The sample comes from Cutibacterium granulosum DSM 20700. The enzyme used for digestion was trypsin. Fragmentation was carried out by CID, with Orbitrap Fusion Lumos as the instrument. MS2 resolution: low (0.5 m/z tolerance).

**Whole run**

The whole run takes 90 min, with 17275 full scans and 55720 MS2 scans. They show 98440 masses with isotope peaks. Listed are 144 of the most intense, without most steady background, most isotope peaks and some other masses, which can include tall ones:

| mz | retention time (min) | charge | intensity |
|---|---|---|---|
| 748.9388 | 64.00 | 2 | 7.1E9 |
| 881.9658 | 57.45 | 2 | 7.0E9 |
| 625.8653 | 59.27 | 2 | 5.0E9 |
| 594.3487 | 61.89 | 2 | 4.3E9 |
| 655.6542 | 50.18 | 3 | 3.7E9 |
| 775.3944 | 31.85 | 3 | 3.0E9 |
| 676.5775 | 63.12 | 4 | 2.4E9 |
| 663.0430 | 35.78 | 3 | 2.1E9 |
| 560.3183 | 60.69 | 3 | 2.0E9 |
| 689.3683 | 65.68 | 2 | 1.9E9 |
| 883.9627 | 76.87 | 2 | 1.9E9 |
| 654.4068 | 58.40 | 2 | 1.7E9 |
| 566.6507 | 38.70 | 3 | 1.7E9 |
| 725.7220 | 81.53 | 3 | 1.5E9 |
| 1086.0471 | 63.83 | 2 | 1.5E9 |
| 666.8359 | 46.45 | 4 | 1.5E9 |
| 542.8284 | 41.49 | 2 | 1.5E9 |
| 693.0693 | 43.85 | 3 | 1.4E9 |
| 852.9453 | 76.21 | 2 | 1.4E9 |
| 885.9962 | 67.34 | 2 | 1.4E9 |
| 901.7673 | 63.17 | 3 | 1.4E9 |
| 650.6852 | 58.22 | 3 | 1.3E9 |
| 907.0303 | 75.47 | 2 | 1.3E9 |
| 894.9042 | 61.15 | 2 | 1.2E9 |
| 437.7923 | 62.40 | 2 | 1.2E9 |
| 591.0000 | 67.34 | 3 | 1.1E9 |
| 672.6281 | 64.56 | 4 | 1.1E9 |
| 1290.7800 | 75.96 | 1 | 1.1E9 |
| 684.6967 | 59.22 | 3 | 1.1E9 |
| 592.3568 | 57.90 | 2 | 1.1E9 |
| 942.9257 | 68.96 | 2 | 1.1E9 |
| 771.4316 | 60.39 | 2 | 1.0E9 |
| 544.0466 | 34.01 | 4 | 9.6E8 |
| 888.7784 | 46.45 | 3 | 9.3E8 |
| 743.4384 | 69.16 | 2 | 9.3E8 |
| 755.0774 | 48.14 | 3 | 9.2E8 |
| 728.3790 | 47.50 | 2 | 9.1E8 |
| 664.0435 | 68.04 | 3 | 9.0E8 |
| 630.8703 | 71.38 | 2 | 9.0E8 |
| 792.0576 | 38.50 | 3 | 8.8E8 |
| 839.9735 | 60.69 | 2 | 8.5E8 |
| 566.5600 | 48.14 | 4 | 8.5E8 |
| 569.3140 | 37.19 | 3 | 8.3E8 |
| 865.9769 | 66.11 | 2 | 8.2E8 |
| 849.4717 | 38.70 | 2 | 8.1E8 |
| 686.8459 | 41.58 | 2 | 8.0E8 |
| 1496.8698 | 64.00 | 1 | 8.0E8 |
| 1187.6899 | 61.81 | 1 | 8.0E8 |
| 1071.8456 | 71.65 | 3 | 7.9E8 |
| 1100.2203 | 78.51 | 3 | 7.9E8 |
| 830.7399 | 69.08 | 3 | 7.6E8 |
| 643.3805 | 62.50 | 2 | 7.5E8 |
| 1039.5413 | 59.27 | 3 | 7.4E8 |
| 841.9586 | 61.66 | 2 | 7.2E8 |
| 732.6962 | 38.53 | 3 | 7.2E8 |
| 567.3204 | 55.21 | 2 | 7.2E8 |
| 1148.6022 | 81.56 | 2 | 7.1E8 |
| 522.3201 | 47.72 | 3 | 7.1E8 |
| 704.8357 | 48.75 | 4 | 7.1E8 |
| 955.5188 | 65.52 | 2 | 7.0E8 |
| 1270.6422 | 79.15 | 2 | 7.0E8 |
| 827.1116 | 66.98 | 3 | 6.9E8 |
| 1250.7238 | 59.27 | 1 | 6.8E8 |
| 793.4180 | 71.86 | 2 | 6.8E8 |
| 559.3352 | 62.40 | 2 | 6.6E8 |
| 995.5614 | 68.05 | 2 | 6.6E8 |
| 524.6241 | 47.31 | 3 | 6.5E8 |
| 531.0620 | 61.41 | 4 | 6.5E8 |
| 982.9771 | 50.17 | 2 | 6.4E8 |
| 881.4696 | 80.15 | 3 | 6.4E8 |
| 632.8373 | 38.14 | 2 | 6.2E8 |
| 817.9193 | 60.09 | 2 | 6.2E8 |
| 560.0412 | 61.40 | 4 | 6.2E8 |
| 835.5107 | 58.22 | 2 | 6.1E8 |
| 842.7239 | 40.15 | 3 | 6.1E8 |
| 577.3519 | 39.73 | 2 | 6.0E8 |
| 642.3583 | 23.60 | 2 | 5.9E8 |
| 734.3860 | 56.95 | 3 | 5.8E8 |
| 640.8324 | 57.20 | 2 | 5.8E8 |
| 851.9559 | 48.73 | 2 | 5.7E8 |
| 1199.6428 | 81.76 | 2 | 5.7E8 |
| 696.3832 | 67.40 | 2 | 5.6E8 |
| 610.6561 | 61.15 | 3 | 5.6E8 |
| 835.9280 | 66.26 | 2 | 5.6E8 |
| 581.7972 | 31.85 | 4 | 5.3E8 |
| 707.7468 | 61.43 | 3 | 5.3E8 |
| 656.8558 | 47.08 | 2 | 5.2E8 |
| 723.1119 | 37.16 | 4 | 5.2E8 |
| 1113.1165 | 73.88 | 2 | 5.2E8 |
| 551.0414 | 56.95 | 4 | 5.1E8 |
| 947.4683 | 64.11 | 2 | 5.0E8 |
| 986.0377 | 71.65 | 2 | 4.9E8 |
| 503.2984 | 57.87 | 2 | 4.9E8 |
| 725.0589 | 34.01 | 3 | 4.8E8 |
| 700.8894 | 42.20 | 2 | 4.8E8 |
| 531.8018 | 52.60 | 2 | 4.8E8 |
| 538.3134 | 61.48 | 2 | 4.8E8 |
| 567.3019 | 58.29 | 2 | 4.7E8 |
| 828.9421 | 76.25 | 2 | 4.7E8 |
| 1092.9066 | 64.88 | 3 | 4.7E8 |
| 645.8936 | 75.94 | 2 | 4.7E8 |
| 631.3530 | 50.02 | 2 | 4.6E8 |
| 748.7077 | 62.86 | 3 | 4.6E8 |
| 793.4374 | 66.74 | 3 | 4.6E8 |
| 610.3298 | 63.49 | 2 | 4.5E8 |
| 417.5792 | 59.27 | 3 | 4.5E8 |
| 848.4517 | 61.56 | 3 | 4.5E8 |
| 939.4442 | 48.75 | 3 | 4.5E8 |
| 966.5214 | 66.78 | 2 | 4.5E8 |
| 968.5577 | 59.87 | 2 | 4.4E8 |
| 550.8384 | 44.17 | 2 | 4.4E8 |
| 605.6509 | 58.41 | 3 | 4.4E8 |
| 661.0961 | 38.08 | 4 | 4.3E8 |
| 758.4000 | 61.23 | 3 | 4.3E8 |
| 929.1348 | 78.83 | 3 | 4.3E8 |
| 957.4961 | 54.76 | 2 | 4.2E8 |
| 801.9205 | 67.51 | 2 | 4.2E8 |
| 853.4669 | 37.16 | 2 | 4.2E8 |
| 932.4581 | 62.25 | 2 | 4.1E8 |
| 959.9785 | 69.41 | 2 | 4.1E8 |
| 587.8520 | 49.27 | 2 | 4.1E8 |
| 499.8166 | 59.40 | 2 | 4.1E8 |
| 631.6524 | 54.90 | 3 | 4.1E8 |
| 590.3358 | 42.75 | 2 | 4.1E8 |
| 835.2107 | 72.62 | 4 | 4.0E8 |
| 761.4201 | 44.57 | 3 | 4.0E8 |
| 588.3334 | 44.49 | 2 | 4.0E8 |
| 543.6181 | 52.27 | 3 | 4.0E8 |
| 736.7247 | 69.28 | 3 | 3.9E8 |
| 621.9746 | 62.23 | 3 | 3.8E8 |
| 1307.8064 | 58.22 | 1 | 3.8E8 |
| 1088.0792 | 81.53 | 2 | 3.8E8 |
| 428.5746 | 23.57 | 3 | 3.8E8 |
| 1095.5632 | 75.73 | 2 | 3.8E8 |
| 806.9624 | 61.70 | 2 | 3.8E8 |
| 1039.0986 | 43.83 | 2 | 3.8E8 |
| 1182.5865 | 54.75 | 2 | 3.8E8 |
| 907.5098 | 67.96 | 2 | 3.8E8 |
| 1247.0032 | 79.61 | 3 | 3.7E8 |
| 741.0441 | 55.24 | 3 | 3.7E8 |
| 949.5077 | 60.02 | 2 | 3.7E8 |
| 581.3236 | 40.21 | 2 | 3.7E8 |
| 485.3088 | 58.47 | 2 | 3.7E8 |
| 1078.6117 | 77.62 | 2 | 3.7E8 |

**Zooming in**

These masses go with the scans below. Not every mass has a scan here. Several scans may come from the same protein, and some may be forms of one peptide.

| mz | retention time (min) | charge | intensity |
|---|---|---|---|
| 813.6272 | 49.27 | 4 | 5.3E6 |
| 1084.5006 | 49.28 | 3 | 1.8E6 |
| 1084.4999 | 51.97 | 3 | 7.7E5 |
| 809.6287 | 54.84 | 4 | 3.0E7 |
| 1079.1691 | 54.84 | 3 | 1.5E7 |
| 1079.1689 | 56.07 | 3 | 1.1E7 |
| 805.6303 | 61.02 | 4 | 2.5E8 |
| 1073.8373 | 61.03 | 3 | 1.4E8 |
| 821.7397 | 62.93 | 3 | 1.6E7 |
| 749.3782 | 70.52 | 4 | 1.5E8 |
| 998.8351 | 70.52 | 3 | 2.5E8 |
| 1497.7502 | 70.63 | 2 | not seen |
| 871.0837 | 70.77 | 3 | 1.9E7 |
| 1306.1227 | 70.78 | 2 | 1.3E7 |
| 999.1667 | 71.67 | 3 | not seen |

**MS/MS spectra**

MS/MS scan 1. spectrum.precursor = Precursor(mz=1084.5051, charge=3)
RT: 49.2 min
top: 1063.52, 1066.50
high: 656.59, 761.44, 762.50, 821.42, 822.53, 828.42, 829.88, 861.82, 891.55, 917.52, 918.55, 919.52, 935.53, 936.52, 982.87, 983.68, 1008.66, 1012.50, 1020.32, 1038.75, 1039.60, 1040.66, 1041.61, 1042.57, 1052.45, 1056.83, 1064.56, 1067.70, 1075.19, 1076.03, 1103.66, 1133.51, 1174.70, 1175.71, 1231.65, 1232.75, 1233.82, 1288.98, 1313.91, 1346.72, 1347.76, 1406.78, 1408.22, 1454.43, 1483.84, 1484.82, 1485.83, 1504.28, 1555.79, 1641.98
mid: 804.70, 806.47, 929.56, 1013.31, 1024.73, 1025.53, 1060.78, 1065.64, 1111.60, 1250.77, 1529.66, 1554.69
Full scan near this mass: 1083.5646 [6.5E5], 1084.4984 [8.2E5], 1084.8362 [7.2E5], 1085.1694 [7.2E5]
Call: MNVDTDTQYAFSRPVVDHVM[Oxidation]TNYSGM[Oxidation]LK
How sure: probable
Alternatives: -
Source protein: Fructose-bisphosphate aldolase (H641_04568, U1GFN0)
Peak labels:
828.42,y7
861.82,y15++
929.56,y8
983.68,y17++
1175.71,y10
1288.98,y22++
1454.43,y25++
1529.66,b13

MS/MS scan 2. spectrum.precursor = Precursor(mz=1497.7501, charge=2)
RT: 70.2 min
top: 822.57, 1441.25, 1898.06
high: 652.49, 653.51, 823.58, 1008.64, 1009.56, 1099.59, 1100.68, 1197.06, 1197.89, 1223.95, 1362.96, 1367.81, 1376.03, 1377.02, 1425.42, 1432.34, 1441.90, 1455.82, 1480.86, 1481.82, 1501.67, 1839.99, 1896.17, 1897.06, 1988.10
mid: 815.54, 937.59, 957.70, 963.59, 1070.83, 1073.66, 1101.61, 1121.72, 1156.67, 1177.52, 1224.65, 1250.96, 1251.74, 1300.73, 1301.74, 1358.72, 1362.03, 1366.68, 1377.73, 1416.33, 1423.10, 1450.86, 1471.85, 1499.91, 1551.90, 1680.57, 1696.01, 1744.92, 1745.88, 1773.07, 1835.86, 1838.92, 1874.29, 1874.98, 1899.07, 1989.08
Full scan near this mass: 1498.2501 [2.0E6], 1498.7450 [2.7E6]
Call: DKPFDLVFHGGSGSTAQEIADAVSYGVVK
How sure: probable
Alternatives: -
Source protein: Fructose-bisphosphate aldolase (H641_04568, U1GFN0)
Peak labels:
652.49,y6
653.51,y6 isotope
815.54,b7
822.57,y8
937.59,y9
1008.64,y10
1009.56,y10 isotope
1099.59,b9
1121.72,y11
1156.67,b10
1300.73,b12
1744.92,b17
1745.88,b17 isotope
1838.92,y19
1839.99,y19 isotope
1896.17,y20

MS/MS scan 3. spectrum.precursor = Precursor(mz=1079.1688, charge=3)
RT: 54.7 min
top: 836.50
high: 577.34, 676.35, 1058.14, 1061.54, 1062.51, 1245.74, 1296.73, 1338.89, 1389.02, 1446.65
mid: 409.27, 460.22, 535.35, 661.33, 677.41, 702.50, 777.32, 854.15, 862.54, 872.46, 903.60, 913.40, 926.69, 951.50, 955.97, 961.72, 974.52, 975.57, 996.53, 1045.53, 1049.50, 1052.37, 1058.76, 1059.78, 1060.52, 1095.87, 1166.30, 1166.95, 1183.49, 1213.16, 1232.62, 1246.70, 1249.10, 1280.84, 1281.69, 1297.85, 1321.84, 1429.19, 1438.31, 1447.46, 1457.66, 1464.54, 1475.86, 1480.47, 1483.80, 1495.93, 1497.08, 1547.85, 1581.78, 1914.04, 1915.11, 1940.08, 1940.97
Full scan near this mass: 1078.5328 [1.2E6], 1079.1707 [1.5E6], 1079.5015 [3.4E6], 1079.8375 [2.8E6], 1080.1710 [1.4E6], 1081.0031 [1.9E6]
Call: MNVDTDTQYAFSRPVVDHVM[Oxidation]TNYSGMLK
How sure: probable
Alternatives: -
Source protein: Fructose-bisphosphate aldolase (H641_04568, U1GFN0)
Peak labels:
460.22,b4
535.35,y5
676.35,b6
677.41,b6 isotope
777.32,b7
913.40,y8 or b16++
1060.52,y9
1166.30,y20++
1280.84,y22++
1296.73,y11
1297.85,y11 isotope
1389.02,y24++
1446.65,y25++
1495.93,y26++
1940.08,b17
1940.97,b17 isotope

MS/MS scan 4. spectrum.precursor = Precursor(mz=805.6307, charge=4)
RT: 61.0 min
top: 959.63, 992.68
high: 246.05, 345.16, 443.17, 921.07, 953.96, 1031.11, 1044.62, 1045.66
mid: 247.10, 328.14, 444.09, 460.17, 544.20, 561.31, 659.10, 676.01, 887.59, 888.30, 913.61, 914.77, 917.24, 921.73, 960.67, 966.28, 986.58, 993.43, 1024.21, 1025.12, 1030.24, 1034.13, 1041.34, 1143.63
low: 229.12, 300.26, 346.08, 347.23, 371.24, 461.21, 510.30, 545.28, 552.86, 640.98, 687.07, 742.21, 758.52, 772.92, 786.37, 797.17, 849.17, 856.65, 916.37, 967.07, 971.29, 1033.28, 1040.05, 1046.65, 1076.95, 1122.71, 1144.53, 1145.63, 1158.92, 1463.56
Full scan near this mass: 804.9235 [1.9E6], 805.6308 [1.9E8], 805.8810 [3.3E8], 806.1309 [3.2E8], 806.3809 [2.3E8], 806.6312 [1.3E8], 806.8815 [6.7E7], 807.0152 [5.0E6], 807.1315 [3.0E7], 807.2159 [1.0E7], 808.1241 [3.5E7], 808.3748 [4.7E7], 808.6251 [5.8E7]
Call: MNVDTDTQYAFSRPVVDHVMTNYSGMLK
How sure: confident
Alternatives: -
Source protein: Fructose-bisphosphate aldolase (H641_04568, U1GFN0)
Peak labels:
229.12,b2-NH3
246.05,b2
328.14,b3-NH3
345.16,b3
443.17,b4-NH3
444.09,b4-NH3 isotope
460.17,b4
461.21,b4 isotope
544.20,b5-NH3
545.28,b5-NH3 isotope
561.31,b5
640.98,y11++
887.59,y23+++ or b8-H2O
888.30,b8-NH3
913.61,y8
921.07,y24+++
1030.24,b18-H2O++ or y27+++
1041.34,y18++
1044.62,y9
1143.63,y10
1144.53,y10 isotope

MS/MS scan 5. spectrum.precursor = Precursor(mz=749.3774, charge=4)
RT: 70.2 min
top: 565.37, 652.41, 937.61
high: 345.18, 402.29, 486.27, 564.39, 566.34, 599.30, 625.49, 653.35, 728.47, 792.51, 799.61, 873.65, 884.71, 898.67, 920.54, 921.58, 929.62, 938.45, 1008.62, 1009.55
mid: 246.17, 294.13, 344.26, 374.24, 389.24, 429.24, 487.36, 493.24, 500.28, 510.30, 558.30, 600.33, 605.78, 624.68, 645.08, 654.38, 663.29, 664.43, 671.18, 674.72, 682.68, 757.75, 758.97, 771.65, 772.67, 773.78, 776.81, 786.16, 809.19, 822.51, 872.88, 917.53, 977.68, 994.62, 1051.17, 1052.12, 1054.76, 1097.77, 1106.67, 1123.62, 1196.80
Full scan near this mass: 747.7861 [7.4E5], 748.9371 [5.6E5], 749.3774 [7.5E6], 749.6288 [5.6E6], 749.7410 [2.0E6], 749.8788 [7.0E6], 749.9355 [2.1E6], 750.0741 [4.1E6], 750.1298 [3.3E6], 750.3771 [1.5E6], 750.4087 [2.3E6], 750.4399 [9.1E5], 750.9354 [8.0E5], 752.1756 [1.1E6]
The same neutral mass as scan 2, at another charge and at about the same time. Recurring here: scan 2's y6, y8 and y10.
Call: DKPFDLVFHGGSGSTAQEIADAVSYGVVK
How sure: probable
Alternatives: -
Source protein: Fructose-bisphosphate aldolase (H641_04568, U1GFN0)
Peak labels:
246.17,y2
345.18,y3
402.29,y4
565.37,y5
566.34,y5 isotope
652.41,y6
653.35,y6 isotope
809.19,b16++
822.51,y8
872.88,b17++
937.61,y9 or b18++
1008.62,y10
1009.55,y10 isotope
1196.80,y24++

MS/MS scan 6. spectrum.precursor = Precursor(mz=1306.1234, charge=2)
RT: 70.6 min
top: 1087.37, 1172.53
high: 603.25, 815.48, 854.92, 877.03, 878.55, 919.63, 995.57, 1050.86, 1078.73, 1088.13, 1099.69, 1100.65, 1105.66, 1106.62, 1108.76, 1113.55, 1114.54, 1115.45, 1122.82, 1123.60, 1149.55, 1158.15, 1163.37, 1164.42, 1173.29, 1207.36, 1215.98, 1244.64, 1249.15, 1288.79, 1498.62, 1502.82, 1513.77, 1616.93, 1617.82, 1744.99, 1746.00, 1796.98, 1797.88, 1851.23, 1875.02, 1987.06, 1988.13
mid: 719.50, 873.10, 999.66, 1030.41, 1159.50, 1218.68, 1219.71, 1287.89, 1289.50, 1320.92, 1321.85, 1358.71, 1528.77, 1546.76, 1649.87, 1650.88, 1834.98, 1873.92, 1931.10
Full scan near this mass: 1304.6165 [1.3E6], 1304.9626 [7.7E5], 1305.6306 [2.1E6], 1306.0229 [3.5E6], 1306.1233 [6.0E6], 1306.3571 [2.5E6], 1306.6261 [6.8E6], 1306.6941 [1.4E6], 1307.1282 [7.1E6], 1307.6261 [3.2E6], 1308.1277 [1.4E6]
Relative to scan 2, the neutral mass is about 383.25 Da lighter. Recurring here: that scan's b7, b9 and b17.
Call: DKPFDLVFHGGSGSTAQEIADAVSY
How sure: confident
Alternatives: -
Source protein: Fructose-bisphosphate aldolase (H641_04568, U1GFN0)
Peak labels:
603.25,b5
815.48,b7
873.10,b17++
995.57,y9
1087.37,b21++
1099.69,b9
1100.65,b9 isotope
1122.82,b22++
1149.55,y11-H2O
1172.53,b23++
1215.98,b24++
1528.77,b15-NH3
1616.93,b16
1617.82,b16 isotope
1649.87,y17
1650.88,y17 isotope
1744.99,b17
1746.00,b17 isotope
1796.98,y18
1797.88,y18 isotope
1873.92,b18
1987.06,b19

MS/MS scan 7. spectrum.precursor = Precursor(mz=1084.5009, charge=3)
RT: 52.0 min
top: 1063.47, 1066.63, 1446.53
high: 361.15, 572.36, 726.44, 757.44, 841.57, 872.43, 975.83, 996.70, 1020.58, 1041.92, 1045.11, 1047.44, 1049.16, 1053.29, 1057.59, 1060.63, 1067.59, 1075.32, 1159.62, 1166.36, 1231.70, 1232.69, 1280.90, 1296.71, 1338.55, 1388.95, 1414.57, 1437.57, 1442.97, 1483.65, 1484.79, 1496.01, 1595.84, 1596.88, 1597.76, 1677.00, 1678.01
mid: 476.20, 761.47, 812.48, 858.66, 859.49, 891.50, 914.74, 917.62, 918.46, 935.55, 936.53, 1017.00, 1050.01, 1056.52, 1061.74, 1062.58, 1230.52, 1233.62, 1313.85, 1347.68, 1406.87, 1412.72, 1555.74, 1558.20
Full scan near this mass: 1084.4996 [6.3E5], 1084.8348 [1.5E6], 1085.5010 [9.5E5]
Compared with scan 3, this peptide measures about 16.00 Da heavier. The peaks in common include that scan's y9, y11, y20++, y22++, y24++, y25++ and y26++. Shifted by that mass: scan 3's b4 to 476.20.
Call: M[Oxidation]NVDTDTQYAFSRPVVDHVM[Oxidation]TNYSGMLK
How sure: likely
Alternatives: M[Oxidation]NVDTDTQYAFSRPVVDHVMTNYSGM[Oxidation]LK, unlikely
Source protein: Fructose-bisphosphate aldolase (H641_04568, U1GFN0)
Peak labels, assuming the first:
361.15,b3
476.20,b4
812.48,y7
935.55,b24+++
975.83,y17++
1047.44,b18++
1049.16,y18++
1060.63,y9
1061.74,y9 isotope
1159.62,y10
1166.36,y20++
1230.52,y21++
1280.90,y22++
1296.71,y11
1338.55,y23++
1388.95,y24++
1446.53,y25++
1496.01,y26++

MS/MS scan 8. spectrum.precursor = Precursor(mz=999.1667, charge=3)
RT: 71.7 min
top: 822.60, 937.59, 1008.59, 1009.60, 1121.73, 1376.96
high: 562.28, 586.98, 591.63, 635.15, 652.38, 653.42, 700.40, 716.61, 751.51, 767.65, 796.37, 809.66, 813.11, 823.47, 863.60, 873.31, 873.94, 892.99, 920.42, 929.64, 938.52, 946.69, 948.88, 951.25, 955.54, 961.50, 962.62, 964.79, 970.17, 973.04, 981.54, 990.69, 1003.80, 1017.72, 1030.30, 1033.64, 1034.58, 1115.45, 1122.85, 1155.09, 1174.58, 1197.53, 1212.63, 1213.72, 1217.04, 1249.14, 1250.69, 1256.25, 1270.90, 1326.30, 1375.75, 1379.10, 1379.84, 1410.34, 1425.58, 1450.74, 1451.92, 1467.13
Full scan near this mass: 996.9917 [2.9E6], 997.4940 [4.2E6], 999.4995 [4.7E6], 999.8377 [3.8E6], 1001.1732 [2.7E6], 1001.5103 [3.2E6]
Relative to scan 2, this peptide measures about 0.99 Da heavier. The peaks in common include that scan's y6, y8, y9, y10 and y11.
Call: DKPFDLVFHGGSGSTAQ[Deamidated]EIADAVSYGVVK
How sure: likely
Alternatives: -
Source protein: Fructose-bisphosphate aldolase (H641_04568, U1GFN0), if the peptide is right
Peak labels:
652.38,y6
751.51,y7
767.65,y15-H2O++
822.60,y8
823.47,y8 isotope
873.31,b17++
937.59,y9
938.52,y9 isotope
1008.59,y10
1017.72,y21++
1030.30,b20++
1121.73,y11
1122.85,y11 isotope
1197.53,y24++
1250.69,y12
1326.30,b26++
1375.75,b27++
1376.96,y27++
1379.84,y13
1425.58,b28++
1450.74,y14
1451.92,y14 isotope

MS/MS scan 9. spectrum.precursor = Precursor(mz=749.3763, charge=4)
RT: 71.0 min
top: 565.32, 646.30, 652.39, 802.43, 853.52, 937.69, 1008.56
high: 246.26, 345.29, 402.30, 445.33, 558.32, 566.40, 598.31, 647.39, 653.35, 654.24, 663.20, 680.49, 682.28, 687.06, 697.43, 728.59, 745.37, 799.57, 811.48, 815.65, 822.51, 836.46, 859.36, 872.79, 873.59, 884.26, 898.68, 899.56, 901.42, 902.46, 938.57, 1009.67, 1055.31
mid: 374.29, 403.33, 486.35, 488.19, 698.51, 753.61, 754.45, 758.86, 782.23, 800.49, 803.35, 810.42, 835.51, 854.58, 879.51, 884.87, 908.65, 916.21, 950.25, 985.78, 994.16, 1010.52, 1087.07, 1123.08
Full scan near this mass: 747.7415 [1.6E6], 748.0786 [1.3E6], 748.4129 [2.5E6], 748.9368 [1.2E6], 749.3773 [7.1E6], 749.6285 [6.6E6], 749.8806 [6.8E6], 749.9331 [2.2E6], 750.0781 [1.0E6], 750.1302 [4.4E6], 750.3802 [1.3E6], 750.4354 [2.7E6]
Same precursor as scan 5. Recurring here: scan 5's y2, y3, y4, y5, y6, y8 and y10.
Call: DKPFDLVFHGGSGSTAQEIADAVSYGVVK
How sure: probable
Alternatives: -
Source protein: Fructose-bisphosphate aldolase (H641_04568, U1GFN0)
Peak labels:
246.26,y2
345.29,y3
402.30,y4
488.19,b4
565.32,y5
566.40,y5 isotope
652.39,y6
653.35,y6 isotope
663.20,b19+++
822.51,y8
937.69,b18++
994.16,b19++
1008.56,y10
1009.67,y10 isotope
1087.07,b21++

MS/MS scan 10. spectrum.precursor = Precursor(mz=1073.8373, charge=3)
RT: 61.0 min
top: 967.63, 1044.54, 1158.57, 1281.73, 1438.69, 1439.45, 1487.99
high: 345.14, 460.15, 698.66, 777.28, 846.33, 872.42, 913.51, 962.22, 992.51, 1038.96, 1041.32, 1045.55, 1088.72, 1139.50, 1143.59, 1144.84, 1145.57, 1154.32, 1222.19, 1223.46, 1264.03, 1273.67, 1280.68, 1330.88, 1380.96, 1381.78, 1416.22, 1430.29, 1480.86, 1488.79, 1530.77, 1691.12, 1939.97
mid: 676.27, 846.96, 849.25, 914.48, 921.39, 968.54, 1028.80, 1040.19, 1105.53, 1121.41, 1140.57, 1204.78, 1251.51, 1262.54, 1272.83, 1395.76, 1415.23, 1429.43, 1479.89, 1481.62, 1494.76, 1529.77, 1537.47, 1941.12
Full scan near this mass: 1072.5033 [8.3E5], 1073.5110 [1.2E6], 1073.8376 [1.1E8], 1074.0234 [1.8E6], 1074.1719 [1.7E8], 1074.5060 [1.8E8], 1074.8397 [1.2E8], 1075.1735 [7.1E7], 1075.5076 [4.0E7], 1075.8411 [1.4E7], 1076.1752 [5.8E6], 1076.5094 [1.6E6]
The same neutral mass as scan 4, at another charge and at about the same time. Shared peaks include that scan's b3, b4, y8, y9, y10 and y18++.
Call: MNVDTDTQYAFSRPVVDHVMTNYSGMLK
How sure: confident
Alternatives: -
Source protein: Fructose-bisphosphate aldolase (H641_04568, U1GFN0)
Peak labels:
345.14,b3
460.15,b4
676.27,b6
777.28,b7
846.33,y15++
913.51,y8
914.48,y8 isotope
967.63,y17++
992.51,y26+++
1038.96,b18++
1041.32,y18++
1044.54,y9
1045.55,y9 isotope
1088.72,b19++
1139.50,b10
1143.59,y10
1154.32,b20++
1158.57,y20++
1204.78,b21++
1222.19,y21++
1272.83,y22++
1280.68,y11
1380.96,y24++
1395.76,y12
1415.23,b25++
1429.43,y25-H2O++
1480.86,b26++
1487.99,y26++
1494.76,y13
1529.77,b13
1537.47,b27++
1939.97,b17
1941.12,b17 isotope

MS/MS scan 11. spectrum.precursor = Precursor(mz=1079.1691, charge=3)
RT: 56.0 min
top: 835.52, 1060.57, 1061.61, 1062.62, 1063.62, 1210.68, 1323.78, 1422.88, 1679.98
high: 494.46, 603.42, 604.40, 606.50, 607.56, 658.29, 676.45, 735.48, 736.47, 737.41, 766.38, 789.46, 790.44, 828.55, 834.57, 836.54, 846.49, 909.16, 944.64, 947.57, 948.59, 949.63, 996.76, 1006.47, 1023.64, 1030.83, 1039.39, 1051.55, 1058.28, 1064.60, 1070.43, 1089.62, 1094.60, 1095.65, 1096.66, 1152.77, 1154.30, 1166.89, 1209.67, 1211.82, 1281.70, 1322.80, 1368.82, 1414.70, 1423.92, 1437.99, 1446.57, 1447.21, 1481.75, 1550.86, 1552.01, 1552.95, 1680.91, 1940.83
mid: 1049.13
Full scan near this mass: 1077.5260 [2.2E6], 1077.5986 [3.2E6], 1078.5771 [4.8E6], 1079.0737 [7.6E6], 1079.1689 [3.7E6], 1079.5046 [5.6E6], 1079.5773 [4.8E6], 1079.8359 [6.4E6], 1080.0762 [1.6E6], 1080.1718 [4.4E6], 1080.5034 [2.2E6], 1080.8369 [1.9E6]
Same precursor as scan 3. A modification may sit on another residue here, which would move the fragments between the two sites. The peaks in common include scan 3's b6, y9 and y25++.
Call: MNVDTDTQYAFSRPVVDHVMTNYSGM[Oxidation]LK
How sure: likely
Alternatives: MNVDTDTQYAFSRPVVDHVM[Oxidation]TNYSGMLK, unlikely
Source protein: Fructose-bisphosphate aldolase (H641_04568, U1GFN0)
Peak labels, assuming the first:
658.29,b6-H2O
676.45,b6
828.55,y7
1030.83,b27+++ or b18-NH3++
1039.39,b18++
1049.13,y18++
1060.57,y9
1154.30,b20++
1446.57,y25++

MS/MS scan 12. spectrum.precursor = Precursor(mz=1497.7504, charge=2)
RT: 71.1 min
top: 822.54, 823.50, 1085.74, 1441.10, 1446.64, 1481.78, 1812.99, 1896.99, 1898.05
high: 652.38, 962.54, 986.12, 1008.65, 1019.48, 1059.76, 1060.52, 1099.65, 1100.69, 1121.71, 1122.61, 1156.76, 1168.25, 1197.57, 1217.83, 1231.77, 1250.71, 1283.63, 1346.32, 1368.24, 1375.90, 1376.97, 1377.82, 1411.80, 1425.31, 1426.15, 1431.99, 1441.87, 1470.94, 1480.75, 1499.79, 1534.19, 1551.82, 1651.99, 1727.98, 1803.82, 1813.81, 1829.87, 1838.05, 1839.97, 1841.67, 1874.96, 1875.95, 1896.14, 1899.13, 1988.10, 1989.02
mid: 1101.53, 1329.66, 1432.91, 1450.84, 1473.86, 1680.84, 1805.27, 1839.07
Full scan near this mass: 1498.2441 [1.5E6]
The same precursor as scan 2. The peaks in common include that scan's b9, b10, y6, y8, y10, y11 and y20.
Call: DKPFDLVFHGGSGSTAQEIADAVSYGVVK
How sure: probable
Alternatives: -
Source protein: Fructose-bisphosphate aldolase (H641_04568, U1GFN0)
Peak labels:
652.38,y6
822.54,y8
823.50,y8 isotope
962.54,b8
1008.65,y10
1099.65,b9
1121.71,y11
1156.76,b10
1250.71,y12
1283.63,b12-NH3
1329.66,a13
1727.98,b17-NH3
1896.14,y20

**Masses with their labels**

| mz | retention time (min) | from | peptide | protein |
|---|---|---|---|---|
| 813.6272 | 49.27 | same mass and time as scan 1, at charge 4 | MNVDTDTQYAFSRPVVDHVM[Oxidation]TNYSGM[Oxidation]LK | Fructose-bisphosphate aldolase (U1GFN0) |
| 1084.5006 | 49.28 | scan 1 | MNVDTDTQYAFSRPVVDHVM[Oxidation]TNYSGM[Oxidation]LK | Fructose-bisphosphate aldolase (U1GFN0) |
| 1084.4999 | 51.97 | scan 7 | M[Oxidation]NVDTDTQYAFSRPVVDHVM[Oxidation]TNYSGMLK (site uncertain) | Fructose-bisphosphate aldolase (U1GFN0) |
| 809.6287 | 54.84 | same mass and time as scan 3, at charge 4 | MNVDTDTQYAFSRPVVDHVM[Oxidation]TNYSGMLK | Fructose-bisphosphate aldolase (U1GFN0) |
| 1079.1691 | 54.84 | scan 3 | MNVDTDTQYAFSRPVVDHVM[Oxidation]TNYSGMLK | Fructose-bisphosphate aldolase (U1GFN0) |
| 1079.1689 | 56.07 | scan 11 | MNVDTDTQYAFSRPVVDHVMTNYSGM[Oxidation]LK (site uncertain) | Fructose-bisphosphate aldolase (U1GFN0) |
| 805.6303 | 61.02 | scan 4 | MNVDTDTQYAFSRPVVDHVMTNYSGMLK | Fructose-bisphosphate aldolase (U1GFN0) |
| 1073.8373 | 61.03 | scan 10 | MNVDTDTQYAFSRPVVDHVMTNYSGMLK | Fructose-bisphosphate aldolase (U1GFN0) |
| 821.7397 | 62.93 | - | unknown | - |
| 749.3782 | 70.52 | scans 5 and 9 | DKPFDLVFHGGSGSTAQEIADAVSYGVVK | Fructose-bisphosphate aldolase (U1GFN0) |
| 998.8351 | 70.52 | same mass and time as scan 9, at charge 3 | DKPFDLVFHGGSGSTAQEIADAVSYGVVK | Fructose-bisphosphate aldolase (U1GFN0) |
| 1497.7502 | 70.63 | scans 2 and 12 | DKPFDLVFHGGSGSTAQEIADAVSYGVVK | Fructose-bisphosphate aldolase (U1GFN0) |
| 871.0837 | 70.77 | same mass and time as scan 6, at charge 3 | DKPFDLVFHGGSGSTAQEIADAVSY | Fructose-bisphosphate aldolase (U1GFN0) |
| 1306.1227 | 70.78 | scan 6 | DKPFDLVFHGGSGSTAQEIADAVSY | Fructose-bisphosphate aldolase (U1GFN0) |
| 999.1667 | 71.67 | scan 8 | DKPFDLVFHGGSGSTAQ[Deamidated]EIADAVSYGVVK (uncertain) | Fructose-bisphosphate aldolase (U1GFN0), if the peptide is right |

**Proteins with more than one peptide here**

- Scans 1, 2, 3, 4, 5, 6, 7, 9, 10, 11 and 12: 3 peptides of Fructose-bisphosphate aldolase (H641_04568, U1GFN0). These scans cover residues 241-297 of its 341 residues. Scan 8 may belong here too.